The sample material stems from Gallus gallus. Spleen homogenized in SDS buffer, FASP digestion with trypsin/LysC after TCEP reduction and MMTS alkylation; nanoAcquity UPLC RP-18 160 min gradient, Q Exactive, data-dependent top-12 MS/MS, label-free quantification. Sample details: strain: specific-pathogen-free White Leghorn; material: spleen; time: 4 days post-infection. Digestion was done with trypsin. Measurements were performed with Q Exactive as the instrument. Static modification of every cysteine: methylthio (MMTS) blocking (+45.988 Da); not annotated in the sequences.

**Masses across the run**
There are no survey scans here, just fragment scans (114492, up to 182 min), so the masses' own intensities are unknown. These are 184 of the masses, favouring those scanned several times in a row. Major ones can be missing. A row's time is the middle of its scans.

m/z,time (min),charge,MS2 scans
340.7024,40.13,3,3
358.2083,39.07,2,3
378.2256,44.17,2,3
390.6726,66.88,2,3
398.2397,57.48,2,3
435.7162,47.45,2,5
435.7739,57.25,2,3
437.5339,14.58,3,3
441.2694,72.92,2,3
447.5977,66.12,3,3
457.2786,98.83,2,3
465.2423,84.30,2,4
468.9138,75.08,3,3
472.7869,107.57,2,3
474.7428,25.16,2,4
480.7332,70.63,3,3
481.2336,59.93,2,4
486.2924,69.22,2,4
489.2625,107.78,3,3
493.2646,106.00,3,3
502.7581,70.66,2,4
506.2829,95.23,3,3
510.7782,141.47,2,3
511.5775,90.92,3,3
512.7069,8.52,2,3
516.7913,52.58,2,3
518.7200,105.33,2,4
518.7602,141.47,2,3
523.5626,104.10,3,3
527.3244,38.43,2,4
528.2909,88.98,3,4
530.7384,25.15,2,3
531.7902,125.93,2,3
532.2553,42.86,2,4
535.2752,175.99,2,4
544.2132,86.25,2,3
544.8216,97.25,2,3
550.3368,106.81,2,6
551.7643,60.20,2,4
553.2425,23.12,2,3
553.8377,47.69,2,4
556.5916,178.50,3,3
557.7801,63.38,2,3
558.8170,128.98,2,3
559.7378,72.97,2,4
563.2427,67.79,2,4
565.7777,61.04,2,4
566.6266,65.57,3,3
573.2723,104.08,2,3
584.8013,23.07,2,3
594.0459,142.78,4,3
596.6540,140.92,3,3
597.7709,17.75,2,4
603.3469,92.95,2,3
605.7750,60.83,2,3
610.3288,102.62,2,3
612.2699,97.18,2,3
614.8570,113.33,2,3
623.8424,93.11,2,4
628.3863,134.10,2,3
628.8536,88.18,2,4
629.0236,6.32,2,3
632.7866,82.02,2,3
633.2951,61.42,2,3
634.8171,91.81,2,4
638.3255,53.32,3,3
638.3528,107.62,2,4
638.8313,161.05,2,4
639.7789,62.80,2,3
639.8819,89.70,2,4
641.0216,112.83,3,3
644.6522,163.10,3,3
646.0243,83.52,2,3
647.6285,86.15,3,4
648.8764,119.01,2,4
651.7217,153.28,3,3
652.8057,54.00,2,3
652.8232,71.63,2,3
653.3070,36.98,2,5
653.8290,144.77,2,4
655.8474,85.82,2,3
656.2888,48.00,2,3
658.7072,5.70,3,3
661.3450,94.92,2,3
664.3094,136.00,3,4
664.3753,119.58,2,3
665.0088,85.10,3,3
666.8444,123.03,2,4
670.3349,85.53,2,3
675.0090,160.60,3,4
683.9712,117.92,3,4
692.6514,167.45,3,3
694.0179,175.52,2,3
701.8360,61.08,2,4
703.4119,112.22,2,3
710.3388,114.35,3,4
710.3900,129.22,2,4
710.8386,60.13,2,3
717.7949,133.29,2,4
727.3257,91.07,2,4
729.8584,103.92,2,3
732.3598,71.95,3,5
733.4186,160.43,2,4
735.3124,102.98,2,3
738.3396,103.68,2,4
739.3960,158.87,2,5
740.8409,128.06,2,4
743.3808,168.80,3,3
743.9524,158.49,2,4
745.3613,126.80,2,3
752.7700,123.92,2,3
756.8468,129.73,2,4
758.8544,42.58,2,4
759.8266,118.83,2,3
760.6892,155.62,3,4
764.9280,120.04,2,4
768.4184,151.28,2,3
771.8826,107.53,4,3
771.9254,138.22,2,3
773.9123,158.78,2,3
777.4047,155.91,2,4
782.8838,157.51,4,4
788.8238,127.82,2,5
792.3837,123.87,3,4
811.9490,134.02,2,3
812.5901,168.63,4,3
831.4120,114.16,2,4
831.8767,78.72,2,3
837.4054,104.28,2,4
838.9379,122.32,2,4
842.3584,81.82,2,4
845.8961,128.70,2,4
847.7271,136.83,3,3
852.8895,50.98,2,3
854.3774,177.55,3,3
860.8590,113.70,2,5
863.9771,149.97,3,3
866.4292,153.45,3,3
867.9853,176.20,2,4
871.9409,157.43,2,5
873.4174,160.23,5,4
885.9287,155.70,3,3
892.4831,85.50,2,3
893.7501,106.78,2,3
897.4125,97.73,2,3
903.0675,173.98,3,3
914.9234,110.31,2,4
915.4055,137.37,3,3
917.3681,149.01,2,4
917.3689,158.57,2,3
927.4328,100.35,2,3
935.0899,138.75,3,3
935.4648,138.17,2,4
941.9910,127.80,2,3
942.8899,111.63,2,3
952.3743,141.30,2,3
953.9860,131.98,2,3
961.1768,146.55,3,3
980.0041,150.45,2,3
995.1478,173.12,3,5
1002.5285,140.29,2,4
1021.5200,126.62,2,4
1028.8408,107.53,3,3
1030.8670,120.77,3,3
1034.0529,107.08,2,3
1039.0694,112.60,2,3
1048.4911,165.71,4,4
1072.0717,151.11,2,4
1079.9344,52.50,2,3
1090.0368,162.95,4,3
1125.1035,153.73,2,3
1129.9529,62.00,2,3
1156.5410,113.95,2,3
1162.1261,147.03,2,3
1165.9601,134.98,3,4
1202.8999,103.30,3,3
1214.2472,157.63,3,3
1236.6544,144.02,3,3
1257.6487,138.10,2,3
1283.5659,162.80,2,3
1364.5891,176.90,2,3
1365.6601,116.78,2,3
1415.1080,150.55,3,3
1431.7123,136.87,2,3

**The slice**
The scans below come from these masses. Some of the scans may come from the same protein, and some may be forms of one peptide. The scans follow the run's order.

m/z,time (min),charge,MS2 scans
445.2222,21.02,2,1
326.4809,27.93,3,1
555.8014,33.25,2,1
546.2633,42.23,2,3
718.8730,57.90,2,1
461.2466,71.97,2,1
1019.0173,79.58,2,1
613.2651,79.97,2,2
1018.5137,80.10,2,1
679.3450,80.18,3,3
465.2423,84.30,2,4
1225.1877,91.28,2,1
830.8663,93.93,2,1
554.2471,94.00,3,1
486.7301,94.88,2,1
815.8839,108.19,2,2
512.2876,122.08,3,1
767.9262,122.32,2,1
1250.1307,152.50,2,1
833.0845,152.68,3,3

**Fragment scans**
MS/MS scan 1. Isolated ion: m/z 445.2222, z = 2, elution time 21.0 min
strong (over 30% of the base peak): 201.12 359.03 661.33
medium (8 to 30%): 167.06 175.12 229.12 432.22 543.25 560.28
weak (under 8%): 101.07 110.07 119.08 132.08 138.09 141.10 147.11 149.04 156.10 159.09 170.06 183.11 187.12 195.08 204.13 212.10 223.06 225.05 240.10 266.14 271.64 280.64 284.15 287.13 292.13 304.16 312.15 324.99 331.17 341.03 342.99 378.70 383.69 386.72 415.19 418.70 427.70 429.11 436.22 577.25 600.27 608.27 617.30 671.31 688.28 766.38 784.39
What each peak is: 175.12 [y1 +R]; 304.16 [y2 +E]; 432.22 [y3 +Q]; 560.28 [y4 +Q]; 280.64 [y4++]; 661.33 [y5 +T]; 331.17 [y5++]; 229.12 [b2 +DL]; 287.13 [y2-NH3]; 415.19 [y3-NH3]; 543.25 [y4-NH3]; 271.64 [y4-H2O++]; 378.70 [y6-H2O++]; 312.15 [b3-H2O]; 201.12 [a2]; 436.22 [precursor-H2O++]; 101.07 [imm. Q]
Best hit: DLTQQER [0.99]
Protein: Ovotransferrin (P02789)

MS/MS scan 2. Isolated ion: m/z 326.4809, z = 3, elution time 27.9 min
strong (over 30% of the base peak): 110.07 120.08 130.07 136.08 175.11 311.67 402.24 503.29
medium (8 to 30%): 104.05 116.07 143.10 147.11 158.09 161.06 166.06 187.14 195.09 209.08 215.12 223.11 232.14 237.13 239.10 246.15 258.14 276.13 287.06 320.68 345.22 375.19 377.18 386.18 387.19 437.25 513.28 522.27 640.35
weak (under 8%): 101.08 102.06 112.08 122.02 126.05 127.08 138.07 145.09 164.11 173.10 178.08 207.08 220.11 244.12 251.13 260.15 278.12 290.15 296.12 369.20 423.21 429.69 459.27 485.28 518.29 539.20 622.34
What each peak is: 232.14 [y2 +GR]; 345.22 [y3 +L]; 402.24 [y4 +G]; 503.29 [y5 +T]; 640.35 [y6 +H]; 320.68 [y6++]; 158.09 [y1-NH3]; 215.12 [y2-NH3]; 485.28 [y5-H2O]; 622.34 [y6-H2O]; 311.67 [y6-H2O++]; 429.69 [y8-H2O++]; 110.07 [imm. H]
Best hit: TSCHTGLGR [0.99]
Protein: Ovotransferrin (P02789)

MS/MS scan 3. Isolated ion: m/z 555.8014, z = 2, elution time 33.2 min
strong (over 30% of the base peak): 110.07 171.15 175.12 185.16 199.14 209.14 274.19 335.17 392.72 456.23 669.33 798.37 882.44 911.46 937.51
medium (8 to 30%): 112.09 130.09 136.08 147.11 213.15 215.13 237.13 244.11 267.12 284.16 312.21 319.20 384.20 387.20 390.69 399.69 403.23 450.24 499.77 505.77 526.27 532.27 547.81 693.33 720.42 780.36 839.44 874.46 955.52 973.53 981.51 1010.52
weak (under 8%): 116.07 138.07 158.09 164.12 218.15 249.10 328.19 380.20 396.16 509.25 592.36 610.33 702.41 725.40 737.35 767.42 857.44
What each peak is: 147.11 [y1 +K]; 218.15 [y2 +A]; 319.20 [y3 +T]; 702.41 [y7]; 874.46 [y9 +GD]; 973.53 [y10 +V]; 237.13 [b2 +HV]; 693.33 [b7]; 130.09 [y1-NH3]; 857.44 [y9-NH3]; 955.52 [y10-H2O]; 209.14 [a2]; 110.07 [imm. H]
Best hit: HVGDLGNVTAK [0.90]
Protein: Superoxide dismutase 1, soluble (SOD1, A0A8V0YJA6)
Probable co-eluting peptide: VVLEHEEVR (2+), giving 175.12 [y1]; 274.19 [y2]; 403.23 [y3]; 532.27 [y4]; 669.33 [y5]; 798.37 [y6]; 911.46 [y7]; 1010.52 [y8]

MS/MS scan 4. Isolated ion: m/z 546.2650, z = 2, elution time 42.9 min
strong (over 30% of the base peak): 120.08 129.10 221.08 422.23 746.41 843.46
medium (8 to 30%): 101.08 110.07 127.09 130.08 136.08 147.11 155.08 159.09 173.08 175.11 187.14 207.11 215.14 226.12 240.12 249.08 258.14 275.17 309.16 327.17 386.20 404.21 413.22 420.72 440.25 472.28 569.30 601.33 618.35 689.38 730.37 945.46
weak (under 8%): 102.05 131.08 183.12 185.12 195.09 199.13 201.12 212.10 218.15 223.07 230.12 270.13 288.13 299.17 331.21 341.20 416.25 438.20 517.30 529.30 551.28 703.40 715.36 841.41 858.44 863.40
What each peak is: 147.11 [y1 +K]; 275.17 [y2 +Q]; 404.21 [y3 +E]; 517.30 [y4 +I]; 618.35 [y5 +T]; 689.38 [y6 +A]; 746.41 [y7 +G]; 843.46 [y8 +P]; 422.23 [y8++]; 386.20 [y3-H2O]; 413.22 [y8-H2O++]; 221.08 [a2]; 127.09 [int(PG-CO)]; 155.08 [int(PG)]; 215.14 [int(TI)]; 226.12 [int(PGA)]; 327.17 [int(PGAT)]; 440.25 [int(PGATI)]; 569.30 [int(PGATIE)]
Best hit: CVPGATIEQK [0.99]
Protein: Ovotransferrin (P02789)

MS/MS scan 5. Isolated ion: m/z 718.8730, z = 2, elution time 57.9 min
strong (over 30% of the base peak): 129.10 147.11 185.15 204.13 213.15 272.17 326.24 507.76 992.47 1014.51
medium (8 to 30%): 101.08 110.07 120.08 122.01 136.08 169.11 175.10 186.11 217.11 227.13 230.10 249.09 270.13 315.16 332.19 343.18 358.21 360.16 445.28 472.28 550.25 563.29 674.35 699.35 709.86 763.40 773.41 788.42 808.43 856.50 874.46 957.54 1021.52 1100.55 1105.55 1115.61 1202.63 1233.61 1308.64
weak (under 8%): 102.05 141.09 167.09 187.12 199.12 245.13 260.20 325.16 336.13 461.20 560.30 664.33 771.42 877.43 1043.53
What each peak is: 204.13 [y2 +GK]; 332.19 [y3 +Q]; 445.28 [y4 +L]; 560.30 [y5 +D]; 674.35 [y6 +N]; 773.41 [y7 +V]; 874.46 [y8 +T]; 1021.52 [y9 +F]; 1308.64 [y12 +GTE]; 563.29 [b5]; 664.33 [b6 +T]; 763.40 [b7 +V]; 877.43 [b8 +N]; 992.47 [b9 +D]; 1105.55 [b10 +L]; 1233.61 [b11 +Q]; 315.16 [y3-NH3]; 709.86 [precursor-H2O++]; 120.08 [imm. F]
Best hit: KGTEFTVNDLQGK [0.99]
Protein: Ovotransferrin (P02789)

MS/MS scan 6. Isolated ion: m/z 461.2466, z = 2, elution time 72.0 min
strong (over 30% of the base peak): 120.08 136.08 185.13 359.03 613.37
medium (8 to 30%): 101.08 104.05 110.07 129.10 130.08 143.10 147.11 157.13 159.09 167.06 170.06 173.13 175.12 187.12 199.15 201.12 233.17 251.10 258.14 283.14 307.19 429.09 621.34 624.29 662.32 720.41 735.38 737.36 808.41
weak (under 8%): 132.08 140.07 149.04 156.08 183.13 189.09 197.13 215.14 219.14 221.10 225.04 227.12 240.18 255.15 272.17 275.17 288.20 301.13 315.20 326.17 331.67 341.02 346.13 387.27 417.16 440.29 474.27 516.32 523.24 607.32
What each peak is: 147.11 [y1 +K]; 275.17 [y2 +Q]; 523.24 [y4 +CV]; 624.29 [y5 +T]; 737.36 [y6 +L]; 808.41 [y7 +A]; 258.14 [y2-NH3]; 157.13 [a2]
Best hit: IALTCVQK [0.90]
Protein: a variant or close relative of Ovotransferrin (P02789)

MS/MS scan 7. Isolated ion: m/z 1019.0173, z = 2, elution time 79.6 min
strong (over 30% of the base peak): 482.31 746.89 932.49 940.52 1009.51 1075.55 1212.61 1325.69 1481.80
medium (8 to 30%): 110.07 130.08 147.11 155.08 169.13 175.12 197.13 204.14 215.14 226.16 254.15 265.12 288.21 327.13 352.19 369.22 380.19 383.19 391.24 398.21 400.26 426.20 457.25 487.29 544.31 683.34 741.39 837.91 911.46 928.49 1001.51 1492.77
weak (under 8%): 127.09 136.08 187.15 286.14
What each peak is: 147.11 [y1 +K]; 400.26 [y4 +GPV]; 487.29 [y5 +S]; 544.31 [y6 +G]; 928.49 [y9 +QQQ]; 1075.55 [y10 +F]; 1212.61 [y11 +H]; 1325.69 [y12 +I]; 1481.80 [y14 +GV]; 741.39 [y14++]; 932.49 [y18++]; 327.13 [b4]; 426.20 [b5 +V]; 130.08 [y1-NH3]; 911.46 [y9-NH3]; 398.21 [a5]; 1009.51 [precursor-H2O++]; 127.09 [int(GP-CO)]; 155.08 [int(GP)]; 197.13 [int(PV)]; 254.15 [int(GPV)]; 286.14 [int(VEG)]; 383.19 [int(GPVE)]; 110.07 [imm. H]
Best hit: GDGPVEGVIHFQQQGSGPVK selected as M+1 [0.99]
Protein: Superoxide dismutase 1, soluble (SOD1, A0A8V0YJA6)

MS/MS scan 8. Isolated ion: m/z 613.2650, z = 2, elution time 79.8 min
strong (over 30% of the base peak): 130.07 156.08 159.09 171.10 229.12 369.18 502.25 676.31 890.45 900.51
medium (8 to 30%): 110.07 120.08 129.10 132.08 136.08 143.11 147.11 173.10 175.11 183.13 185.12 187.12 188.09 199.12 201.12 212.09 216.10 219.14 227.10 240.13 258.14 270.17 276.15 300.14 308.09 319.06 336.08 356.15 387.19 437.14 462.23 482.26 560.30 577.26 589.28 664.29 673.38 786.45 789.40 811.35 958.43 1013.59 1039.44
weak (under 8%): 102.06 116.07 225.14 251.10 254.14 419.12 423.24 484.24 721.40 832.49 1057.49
What each peak is: 276.15 [y2 +EK]; 502.25 [y4 +PE]; 589.28 [y5 +S]; 676.31 [y6 +S]; 789.40 [y7 +I]; 890.45 [y8 +T]; 1039.44 [y9 +C]; 336.08 [b2 +WC]; 387.19 [y3-H2O]; 484.24 [y4-H2O]; 419.12 [b3-H2O]; 308.09 [a2]; 356.15 [int(PEE)]; 102.06 [imm. E]; 159.09 [imm. W]
Best hit: WCTISSPEEK [0.99]
Protein: Ovotransferrin (P02789)

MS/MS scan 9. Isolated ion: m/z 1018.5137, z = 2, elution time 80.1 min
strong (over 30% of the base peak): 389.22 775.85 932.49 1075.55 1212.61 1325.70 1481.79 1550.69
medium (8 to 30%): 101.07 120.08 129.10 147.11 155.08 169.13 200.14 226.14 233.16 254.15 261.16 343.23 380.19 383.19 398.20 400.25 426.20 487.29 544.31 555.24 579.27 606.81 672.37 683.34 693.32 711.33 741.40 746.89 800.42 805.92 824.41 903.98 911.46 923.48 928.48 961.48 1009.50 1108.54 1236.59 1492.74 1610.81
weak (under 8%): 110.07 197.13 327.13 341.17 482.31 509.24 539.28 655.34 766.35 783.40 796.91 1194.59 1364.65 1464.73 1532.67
What each peak is: 147.11 [y1 +K]; 343.23 [y3 +PV]; 400.25 [y4 +G]; 487.29 [y5 +S]; 544.31 [y6 +G]; 672.37 [y7 +Q]; 800.42 [y8 +Q]; 928.48 [y9 +Q]; 1075.55 [y10 +F]; 1212.61 [y11 +H]; 606.81 [y11++]; 1325.70 [y12 +I]; 1481.79 [y14 +GV]; 741.40 [y14++]; 1610.81 [y15 +E]; 805.92 [y15++]; 903.98 [y17++ +PV]; 932.49 [y18++ +G]; 327.13 [b4]; 426.20 [b5 +V]; 555.24 [b6 +E]; 711.33 [b8 +GV]; 824.41 [b9 +I]; 961.48 [b10 +H]; 1108.54 [b11 +F]; 1236.59 [b12 +Q]; 1364.65 [b13 +Q]; 1492.74 [b14 +Q]; 655.34 [y7-NH3]; 783.40 [y8-NH3]; 911.46 [y9-NH3]; 1194.59 [y11-H2O]; 796.91 [y15-H2O++]; 923.48 [y18-H2O++]; 693.32 [b8-H2O]; 398.20 [a5]; 683.34 [a8]; 1464.73 [a14]; 1009.50 [precursor-H2O++]; 155.08 [int(GP)]; 169.13 [int(PV-CO)]; 197.13 [int(PV)]; 254.15 [int(GPV)]; 383.19 [int(GPVE)]; 101.07 [imm. Q]; 110.07 [imm. H]; 120.08 [imm. F]
Best hit: GDGPVEGVIHFQQQGSGPVK [0.99]
Protein: Superoxide dismutase 1, soluble (SOD1, A0A8V0YJA6)

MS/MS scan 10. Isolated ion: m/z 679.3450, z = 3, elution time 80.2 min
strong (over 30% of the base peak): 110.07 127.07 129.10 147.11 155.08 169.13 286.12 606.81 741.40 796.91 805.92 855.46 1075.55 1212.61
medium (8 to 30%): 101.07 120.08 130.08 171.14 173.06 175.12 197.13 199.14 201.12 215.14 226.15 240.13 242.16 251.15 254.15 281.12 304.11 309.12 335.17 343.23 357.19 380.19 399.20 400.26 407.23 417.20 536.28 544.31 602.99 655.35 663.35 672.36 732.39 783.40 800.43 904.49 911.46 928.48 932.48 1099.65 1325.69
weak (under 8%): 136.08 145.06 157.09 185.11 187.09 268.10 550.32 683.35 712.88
The same neutral mass as scan 9, in a different charge state and at about the same time. The peaks in common include that scan's y8, y9, y10, y11, y11++, y12, y14++ and y15++.
What each peak is: 544.31 [y6]; 672.36 [y7 +Q]; 800.43 [y8 +Q]; 928.48 [y9 +Q]; 1075.55 [y10 +F]; 1212.61 [y11 +H]; 606.81 [y11++]; 1325.69 [y12 +I]; 663.35 [y12++]; 712.88 [y13++ +V]; 741.40 [y14++ +G]; 805.92 [y15++ +E]; 855.46 [y16++ +V]; 602.99 [y17+++ +P]; 655.35 [y7-NH3]; 783.40 [y8-NH3]; 911.46 [y9-NH3]; 732.39 [y14-H2O++]; 796.91 [y15-H2O++]; 309.12 [b4-H2O]; 145.06 [a2]; 155.08 [int(GP)]; 169.13 [int(PV-CO)]; 197.13 [int(PV)]; 254.15 [int(GPV)]; 110.07 [imm. H]; 120.08 [imm. F]
Best hit: GDGPVEGVIHFQQQGSGPVK [0.99]
Protein: Superoxide dismutase 1, soluble (SOD1, A0A8V0YJA6)

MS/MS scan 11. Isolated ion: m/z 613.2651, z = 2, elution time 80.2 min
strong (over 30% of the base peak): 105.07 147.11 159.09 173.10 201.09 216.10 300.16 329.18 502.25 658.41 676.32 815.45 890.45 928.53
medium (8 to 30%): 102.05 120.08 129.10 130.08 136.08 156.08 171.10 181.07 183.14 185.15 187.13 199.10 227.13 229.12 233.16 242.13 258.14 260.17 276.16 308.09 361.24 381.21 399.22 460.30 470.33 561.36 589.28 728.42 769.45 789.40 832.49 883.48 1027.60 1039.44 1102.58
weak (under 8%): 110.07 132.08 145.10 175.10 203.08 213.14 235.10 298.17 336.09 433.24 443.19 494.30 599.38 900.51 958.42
The same precursor as scan 8 and at about the same time. Shared peaks include scan 8's b2, y2, y4, y5, y6, y7, y8 and y9.
What each peak is: 147.11 [y1 +K]; 276.16 [y2 +E]; 502.25 [y4 +PE]; 589.28 [y5 +S]; 676.32 [y6 +S]; 789.40 [y7 +I]; 890.45 [y8 +T]; 1039.44 [y9 +C]; 336.09 [b2 +WC]; 258.14 [y2-H2O]; 308.09 [a2]; 159.09 [imm. W]
Best hit: WCTISSPEEK [0.99]
Protein: Ovotransferrin (P02789)

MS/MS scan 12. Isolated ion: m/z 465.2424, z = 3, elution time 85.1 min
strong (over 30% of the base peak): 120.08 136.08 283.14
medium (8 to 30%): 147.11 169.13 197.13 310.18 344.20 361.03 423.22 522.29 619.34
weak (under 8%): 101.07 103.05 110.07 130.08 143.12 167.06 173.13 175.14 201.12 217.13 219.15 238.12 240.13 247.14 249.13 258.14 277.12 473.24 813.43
What each peak is: 147.11 [y1 +K]; 201.12 [b2 +SL]; 619.34 [b6]; 258.14 [y2-NH3]; 173.13 [a2]; 101.07 [imm. Q]; 120.08 [imm. F]
Best hit: SLSLAFGAWADQK [0.30]
Protein: Superoxide dismutase 1, soluble (SOD1, A0A8V0YJA6), if the peptide is right

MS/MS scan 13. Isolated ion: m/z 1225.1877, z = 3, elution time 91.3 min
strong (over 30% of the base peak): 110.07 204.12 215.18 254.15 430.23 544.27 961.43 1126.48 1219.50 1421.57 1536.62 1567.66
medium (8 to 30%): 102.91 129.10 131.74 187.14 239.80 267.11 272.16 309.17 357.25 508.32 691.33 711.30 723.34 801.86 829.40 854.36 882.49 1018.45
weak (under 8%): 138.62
What each peak is: 430.23 [y4]; 544.27 [y5 +N]; 691.33 [y6 +F]; 1421.57 [y14]; 711.30 [y14++]; 1536.62 [y15 +N[Deamidated]]; 272.16 [b3 +ITG]; 801.86 [b15++]; 961.43 [b18++ +FGD]; 1018.45 [b19++ +N]; 1126.48 [b21++ +TN[Deamidated]]; 129.10 [y1-H2O]; 254.15 [b3-H2O]; 187.14 [a2]; 267.11 [int(HE)]; 110.07 [imm. H]
Best hit: ITGLSDGDHGFHVHEFGDNTN[Deamidated]GCTSAGAHFNPEGK selected as M+1 [0.90]
Protein: Superoxide dismutase 1, soluble (SOD1, A0A8V0YJA6)

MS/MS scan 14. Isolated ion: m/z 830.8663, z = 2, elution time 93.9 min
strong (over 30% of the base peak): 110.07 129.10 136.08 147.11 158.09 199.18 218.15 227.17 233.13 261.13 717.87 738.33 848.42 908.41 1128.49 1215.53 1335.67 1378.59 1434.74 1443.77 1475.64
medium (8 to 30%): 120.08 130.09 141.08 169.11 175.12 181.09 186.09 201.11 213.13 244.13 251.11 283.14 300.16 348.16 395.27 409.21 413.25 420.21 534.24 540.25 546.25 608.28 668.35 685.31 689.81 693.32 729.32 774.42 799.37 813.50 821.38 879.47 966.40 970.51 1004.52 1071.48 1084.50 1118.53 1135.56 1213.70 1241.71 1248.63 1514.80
What each peak is: 147.11 [y1 +K]; 546.25 [y4 +HCL]; 693.32 [y5 +F]; 821.38 [y7 +GA]; 908.41 [y8 +S]; 1071.48 [y9 +Y]; 1128.49 [y10 +G]; 1215.53 [y11 +S]; 1378.59 [y12 +Y]; 689.81 [y12++]; 1475.64 [y13 +P]; 738.33 [y13++]; 186.09 [b2 +NA]; 283.14 [b3 +P]; 129.10 [y1-H2O]; 130.09 [y1-NH3]; 729.32 [y13-H2O++]; 158.09 [a2]; 110.07 [imm. H]; 120.08 [imm. F]; 136.08 [imm. Y]
Best hit: NAPYSGYSGAFHCLK [0.99]
Protein: Ovotransferrin (P02789)
Probable co-eluting peptide: LIVSLMRPPAYSDAK (2+), giving 218.15 [y2]; 227.17 [b2]; 420.21 [y4]; 813.50 [b7]; 848.42 [y8]; 1135.56 [y10]; 1241.71 [b11]; 1248.63 [y11]; 1335.67 [y12]; 1434.74 [y13]; 1443.77 [b13]; 1514.80 [b14]

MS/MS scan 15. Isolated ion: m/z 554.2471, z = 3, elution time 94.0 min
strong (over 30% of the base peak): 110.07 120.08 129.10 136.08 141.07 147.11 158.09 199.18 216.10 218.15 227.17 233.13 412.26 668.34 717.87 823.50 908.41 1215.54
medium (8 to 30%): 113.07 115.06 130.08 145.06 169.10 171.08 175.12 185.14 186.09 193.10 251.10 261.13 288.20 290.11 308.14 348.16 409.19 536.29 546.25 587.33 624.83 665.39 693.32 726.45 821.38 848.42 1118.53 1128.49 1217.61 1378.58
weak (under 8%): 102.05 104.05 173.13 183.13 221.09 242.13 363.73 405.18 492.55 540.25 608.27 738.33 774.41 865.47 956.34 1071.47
The same neutral mass as scan 14, in a different charge state and at about the same time. Recurring here: scan 14's y5, y7, y8, y9, y10, y11, y12 and y13++.
What each peak is: 147.11 [y1 +K]; 409.19 [y3 +CL]; 546.25 [y4 +H]; 693.32 [y5 +F]; 821.38 [y7 +GA]; 908.41 [y8 +S]; 1071.47 [y9 +Y]; 1128.49 [y10 +G]; 1215.54 [y11 +S]; 608.27 [y11++]; 1378.58 [y12 +Y]; 738.33 [y13++ +P]; 492.55 [y13+++]; 186.09 [b2 +NA]; 130.08 [y1-NH3]; 158.09 [a2]; 216.10 [int(SGA)]; 348.16 [int(PYS)]; 405.18 [int(PYSG)]; 110.07 [imm. H]; 120.08 [imm. F]; 136.08 [imm. Y]
Best hit: NAPYSGYSGAFHCLK [0.99]
Protein: Ovotransferrin (P02789)

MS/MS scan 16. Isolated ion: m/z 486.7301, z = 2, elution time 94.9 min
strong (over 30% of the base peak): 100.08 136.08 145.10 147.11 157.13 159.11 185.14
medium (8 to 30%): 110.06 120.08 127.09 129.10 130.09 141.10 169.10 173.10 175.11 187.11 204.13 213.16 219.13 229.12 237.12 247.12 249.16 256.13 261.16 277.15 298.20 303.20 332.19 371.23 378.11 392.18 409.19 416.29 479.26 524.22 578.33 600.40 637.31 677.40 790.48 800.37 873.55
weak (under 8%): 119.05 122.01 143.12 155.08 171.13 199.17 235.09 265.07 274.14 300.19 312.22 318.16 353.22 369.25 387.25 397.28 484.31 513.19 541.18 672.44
What each peak is: 409.19 [y3 +CIK]; 524.22 [y4 +D]; 637.31 [y5 +L]; 800.37 [y6 +Y]; 129.10 [y1-H2O]; 130.09 [y1-NH3]; 155.08 [b2-H2O]; 145.10 [a2]; 378.11 [int(LDC)]; 392.18 [int(YLD)]; 541.18 [int(YLDC)]; 136.08 [imm. Y]
Best hit: ATYLDCIK [0.99]
Protein: Ovotransferrin (P02789)
Probable co-eluting peptide: VSSVLALVGK (2+), giving 187.11 [b2]; 204.13 [y2]; 274.14 [b3]; 303.20 [y3]; 416.29 [y4]; 600.40 [y6]

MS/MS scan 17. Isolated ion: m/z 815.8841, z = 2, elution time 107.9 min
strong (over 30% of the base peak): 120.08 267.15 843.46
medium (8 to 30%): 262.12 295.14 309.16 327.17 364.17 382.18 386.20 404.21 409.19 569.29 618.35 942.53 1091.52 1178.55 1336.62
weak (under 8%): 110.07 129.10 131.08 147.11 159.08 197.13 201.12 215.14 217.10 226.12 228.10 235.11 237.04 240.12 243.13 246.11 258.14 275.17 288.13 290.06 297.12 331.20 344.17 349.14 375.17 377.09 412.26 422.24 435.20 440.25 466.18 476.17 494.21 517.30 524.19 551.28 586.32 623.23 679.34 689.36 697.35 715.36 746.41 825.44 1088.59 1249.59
Against scan 4, the neutral mass is about 539.24 Da heavier. The peaks in common include scan 4's y2, y3, y4, y5, y7 and y8.
What each peak is: 275.17 [y2 +QK]; 404.21 [y3 +E]; 517.30 [y4 +I]; 618.35 [y5 +T]; 746.41 [y7 +GA]; 843.46 [y8 +P]; 942.53 [y9 +V]; 1091.52 [y10 +C]; 1178.55 [y11 +S]; 1249.59 [y12 +A]; 1336.62 [y13 +S]; 295.14 [b2 +FF]; 382.18 [b3 +S]; 386.20 [y3-H2O]; 825.44 [y8-H2O]; 364.17 [b3-H2O]; 267.15 [a2]; 131.08 [int(SA-CO)]; 159.08 [int(SA)]; 197.13 [int(VP)]; 215.14 [int(TI)]; 217.10 [int(FS-H2O)]; 226.12 [int(PGA)]; 235.11 [int(FS)]; 237.04 [int(SC)]; 246.11 [int(SAS)]; 327.17 [int(PGAT)]; 440.25 [int(PGATI)]; 569.29 [int(PGATIE)]; 120.08 [imm. F]
Best hit: FFSASCVPGATIEQK [0.99]
Protein: Ovotransferrin (P02789)

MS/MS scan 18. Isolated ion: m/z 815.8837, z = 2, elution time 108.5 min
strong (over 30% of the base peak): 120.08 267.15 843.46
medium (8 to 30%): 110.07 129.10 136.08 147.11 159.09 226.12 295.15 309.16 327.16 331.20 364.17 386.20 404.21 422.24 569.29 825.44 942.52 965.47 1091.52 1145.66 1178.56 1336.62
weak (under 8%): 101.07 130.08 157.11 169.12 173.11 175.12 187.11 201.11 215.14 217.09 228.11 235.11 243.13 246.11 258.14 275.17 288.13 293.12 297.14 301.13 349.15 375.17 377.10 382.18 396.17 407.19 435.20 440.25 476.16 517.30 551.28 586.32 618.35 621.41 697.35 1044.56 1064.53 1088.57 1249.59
The same precursor as scan 17. Shared peaks include scan 17's y4, y5, y8, y9, y10, y11, y12 and y13.
What each peak is: 147.11 [y1 +K]; 275.17 [y2 +Q]; 404.21 [y3 +E]; 517.30 [y4 +I]; 618.35 [y5 +T]; 843.46 [y8 +PGA]; 422.24 [y8++]; 942.52 [y9 +V]; 1091.52 [y10 +C]; 1178.56 [y11 +S]; 1249.59 [y12 +A]; 1336.62 [y13 +S]; 295.15 [b2 +FF]; 382.18 [b3 +S]; 386.20 [y3-H2O]; 825.44 [y8-H2O]; 364.17 [b3-H2O]; 435.20 [b4-H2O]; 267.15 [a2]; 215.14 [int(TI)]; 226.12 [int(PGA)]; 235.11 [int(FS)]; 246.11 [int(SAS)]; 440.25 [int(PGATI)]; 569.29 [int(PGATIE)]; 101.07 [imm. Q]; 120.08 [imm. F]
Best hit: FFSASCVPGATIEQK [0.99]
Protein: Ovotransferrin (P02789)

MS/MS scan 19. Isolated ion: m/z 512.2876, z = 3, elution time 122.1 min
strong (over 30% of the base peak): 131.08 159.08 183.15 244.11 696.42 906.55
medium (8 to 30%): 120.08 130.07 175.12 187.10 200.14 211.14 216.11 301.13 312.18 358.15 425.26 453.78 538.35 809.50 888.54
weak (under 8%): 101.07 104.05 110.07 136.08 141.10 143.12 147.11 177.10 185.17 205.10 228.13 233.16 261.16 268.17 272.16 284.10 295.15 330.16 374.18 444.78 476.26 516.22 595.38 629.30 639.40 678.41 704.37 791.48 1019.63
What each peak is: 175.12 [y1 +R]; 312.18 [y2 +H]; 425.26 [y3 +L]; 538.35 [y4 +L]; 639.40 [y5 +T]; 696.42 [y6 +G]; 809.50 [y7 +I]; 906.55 [y8 +P]; 453.78 [y8++]; 1019.63 [y9 +I]; 516.22 [b5]; 629.30 [b6 +I]; 295.15 [y2-NH3]; 678.41 [y6-H2O]; 791.48 [y7-H2O]; 888.54 [y8-H2O]; 444.78 [y8-H2O++]; 131.08 [a2]; 200.14 [int(NI-CO)]; 211.14 [int(IP)]; 228.13 [int(NI)]; 244.11 [int(GW)]; 268.17 [int(PIG)]; 272.16 [int(IGT)]; 301.13 [int(WN)]; 358.15 [int(GWN)]; 595.38 [int(PIGTLL)]; 110.07 [imm. H]
Best hit: SAGWNIPIGTLLHR [0.50]; or SAGWNIPIGTLIHR [0.50]
Protein: Ovotransferrin (P02789)

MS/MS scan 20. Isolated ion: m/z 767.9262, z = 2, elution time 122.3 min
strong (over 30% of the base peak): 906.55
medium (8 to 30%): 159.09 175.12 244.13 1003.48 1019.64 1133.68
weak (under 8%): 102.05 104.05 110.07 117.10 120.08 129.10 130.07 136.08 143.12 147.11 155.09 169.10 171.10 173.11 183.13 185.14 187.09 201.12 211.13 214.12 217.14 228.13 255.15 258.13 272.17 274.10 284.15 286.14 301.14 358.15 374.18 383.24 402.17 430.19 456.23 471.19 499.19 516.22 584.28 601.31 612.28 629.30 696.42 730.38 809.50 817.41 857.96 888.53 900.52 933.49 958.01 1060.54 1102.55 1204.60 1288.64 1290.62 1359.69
What each peak is: 175.12 [y1 +R]; 696.42 [y6]; 809.50 [y7 +I]; 906.55 [y8 +P]; 1019.64 [y9 +I]; 1133.68 [y10 +N]; 402.17 [b4]; 516.22 [b5 +N]; 629.30 [b6 +I]; 888.53 [y8-H2O]; 499.19 [b5-NH3]; 612.28 [b6-NH3]; 374.18 [a4]; 601.31 [a6]; 358.15 [int(GWN)]; 110.07 [imm. H]; 159.09 [imm. W]
Best hit: SAGWNIPIGTLLHR [0.45]; or SAGWNIPIGTLIHR [0.45]
Protein: Ovotransferrin (P02789)

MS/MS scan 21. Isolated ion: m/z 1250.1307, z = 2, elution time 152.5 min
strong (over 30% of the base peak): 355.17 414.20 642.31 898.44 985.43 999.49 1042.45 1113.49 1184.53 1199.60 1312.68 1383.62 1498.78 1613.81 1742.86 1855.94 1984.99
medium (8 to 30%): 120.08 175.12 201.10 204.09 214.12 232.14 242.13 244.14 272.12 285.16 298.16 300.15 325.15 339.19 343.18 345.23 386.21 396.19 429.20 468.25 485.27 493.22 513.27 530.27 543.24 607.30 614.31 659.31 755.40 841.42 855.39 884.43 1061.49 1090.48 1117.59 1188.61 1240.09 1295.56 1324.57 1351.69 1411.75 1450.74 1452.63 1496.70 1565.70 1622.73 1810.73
What each peak is: 175.12 [y1 +R]; 232.14 [y2 +G]; 345.23 [y3 +I]; 607.30 [y5 +CI]; 841.42 [y7 +PH]; 898.44 [y8 +G]; 999.49 [y9 +T]; 1199.60 [y11 +SL]; 1312.68 [y12 +I]; 1411.75 [y13 +V]; 1613.81 [y15 +DS]; 1742.86 [y16 +E]; 1855.94 [y17 +I]; 1984.99 [y18 +E]; 414.20 [b5]; 513.27 [b6 +V]; 642.31 [b7 +E]; 755.40 [b8 +I]; 884.43 [b9 +E]; 1498.78 [b15]; 396.19 [b5-H2O]; 386.21 [a5]; 485.27 [a6]; 614.31 [a7]; 300.15 [int(VAE)]; 429.20 [int(AEVE)]
Best hit: GGVAEVEIEDSVISLTGPHCIIGR selected as M+2 [0.99]
Protein: Superoxide dismutase 1, soluble (SOD1, A0A8V0YJA6)

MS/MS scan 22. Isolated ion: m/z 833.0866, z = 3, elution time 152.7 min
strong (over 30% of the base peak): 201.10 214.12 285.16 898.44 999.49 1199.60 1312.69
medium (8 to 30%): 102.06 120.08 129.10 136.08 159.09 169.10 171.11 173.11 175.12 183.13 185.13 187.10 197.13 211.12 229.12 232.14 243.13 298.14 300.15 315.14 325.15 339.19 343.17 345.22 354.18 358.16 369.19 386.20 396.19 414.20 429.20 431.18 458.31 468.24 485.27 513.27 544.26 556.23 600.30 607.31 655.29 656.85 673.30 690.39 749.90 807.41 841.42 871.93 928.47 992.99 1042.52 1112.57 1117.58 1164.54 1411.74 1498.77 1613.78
What each peak is: 175.12 [y1 +R]; 232.14 [y2 +G]; 345.22 [y3 +I]; 458.31 [y4 +I]; 607.31 [y5 +C]; 841.42 [y7 +PH]; 898.44 [y8 +G]; 999.49 [y9 +T]; 1112.57 [y10 +L]; 1199.60 [y11 +S]; 600.30 [y11++]; 1312.69 [y12 +I]; 656.85 [y12++]; 1411.74 [y13 +V]; 749.90 [y14++ +S]; 807.41 [y15++ +D]; 871.93 [y16++ +E]; 928.47 [y17++ +I]; 992.99 [y18++ +E]; 1042.52 [y19++ +V]; 214.12 [b3 +GGV]; 285.16 [b4 +A]; 414.20 [b5 +E]; 513.27 [b6 +V]; 1498.77 [b15]; 485.27 [a6]; 171.11 [int(VA)]; 229.12 [int(EV)]; 300.15 [int(VAE)]; 358.16 [int(EVE)]; 429.20 [int(AEVE)]; 431.18 [int(EDSV)]; 102.06 [imm. E]
Best hit: GGVAEVEIEDSVISLTGPHCIIGR [0.99]
Protein: Superoxide dismutase 1, soluble (SOD1, A0A8V0YJA6)

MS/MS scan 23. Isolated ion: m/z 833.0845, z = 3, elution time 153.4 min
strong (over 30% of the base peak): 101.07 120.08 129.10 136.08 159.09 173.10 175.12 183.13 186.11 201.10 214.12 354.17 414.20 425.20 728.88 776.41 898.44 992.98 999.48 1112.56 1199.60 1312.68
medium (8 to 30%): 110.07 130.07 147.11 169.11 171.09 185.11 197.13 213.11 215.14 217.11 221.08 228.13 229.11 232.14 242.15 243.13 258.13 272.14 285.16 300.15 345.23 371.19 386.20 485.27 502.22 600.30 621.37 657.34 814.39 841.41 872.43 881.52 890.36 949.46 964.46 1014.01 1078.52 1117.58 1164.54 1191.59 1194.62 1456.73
The same precursor as scan 22. The peaks in common include that scan's y7, y8, y9, y10, y11, y11++, y12 and y18++.
What each peak is: 175.12 [y1 +R]; 232.14 [y2 +G]; 345.23 [y3 +I]; 841.41 [y7]; 898.44 [y8 +G]; 999.48 [y9 +T]; 1112.56 [y10 +L]; 1199.60 [y11 +S]; 600.30 [y11++]; 1312.68 [y12 +I]; 992.98 [y18++]; 214.12 [b3 +GGV]; 414.20 [b5 +AE]; 386.20 [a5]; 228.13 [int(GVA)]; 110.07 [imm. H]
Best hit: GGVAEVEIEDSVISLTGPHCIIGR [0.99]
Protein: Superoxide dismutase 1, soluble (SOD1, A0A8V0YJA6)

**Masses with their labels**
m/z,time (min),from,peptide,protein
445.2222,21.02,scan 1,DLTQQER,Ovotransferrin (P02789)
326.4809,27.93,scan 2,TSCHTGLGR,Ovotransferrin (P02789)
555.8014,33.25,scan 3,HVGDLGNVTAK,SOD1
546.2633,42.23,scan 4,CVPGATIEQK,Ovotransferrin (P02789)
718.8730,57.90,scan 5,KGTEFTVNDLQGK,Ovotransferrin (P02789)
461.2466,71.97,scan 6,IALTCVQK,a variant or close relative of Ovotransferrin (P02789)
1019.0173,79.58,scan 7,GDGPVEGVIHFQQQGSGPVK selected as M+1,SOD1
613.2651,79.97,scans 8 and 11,WCTISSPEEK,Ovotransferrin (P02789)
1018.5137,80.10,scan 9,GDGPVEGVIHFQQQGSGPVK,SOD1
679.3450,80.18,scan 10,GDGPVEGVIHFQQQGSGPVK,SOD1
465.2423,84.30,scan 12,SLSLAFGAWADQK (only a guess),"SOD1, if the peptide is right"
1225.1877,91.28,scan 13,ITGLSDGDHGFHVHEFGDNTN[Deamidated]GCTSAGAHFNPEGK selected as M+1,SOD1
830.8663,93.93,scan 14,NAPYSGYSGAFHCLK,Ovotransferrin (P02789)
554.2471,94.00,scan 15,NAPYSGYSGAFHCLK,Ovotransferrin (P02789)
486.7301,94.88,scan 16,ATYLDCIK,Ovotransferrin (P02789)
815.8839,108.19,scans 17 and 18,FFSASCVPGATIEQK,Ovotransferrin (P02789)
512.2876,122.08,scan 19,SAGWNIPIGTLLHR (I or L uncertain),Ovotransferrin (P02789)
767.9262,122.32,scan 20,SAGWNIPIGTLLHR (I or L uncertain),Ovotransferrin (P02789)
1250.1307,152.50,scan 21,GGVAEVEIEDSVISLTGPHCIIGR selected as M+2,SOD1
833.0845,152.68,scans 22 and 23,GGVAEVEIEDSVISLTGPHCIIGR,SOD1

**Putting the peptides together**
- Scans 1, 2, 4, 5, 6, 8, 11, 14, 15, 16, 17, 18, 19 and 20: 10 peptides of Ovotransferrin (P02789) or of its close relatives.
- Scans 3, 7, 9, 10, 13, 21, 22 and 23: 4 peptides of Superoxide dismutase 1, soluble (SOD1, A0A8V0YJA6). These scans cover residues 12-31, 36-70 and 81-115 of its 217 residues. Scan 12 may belong here too.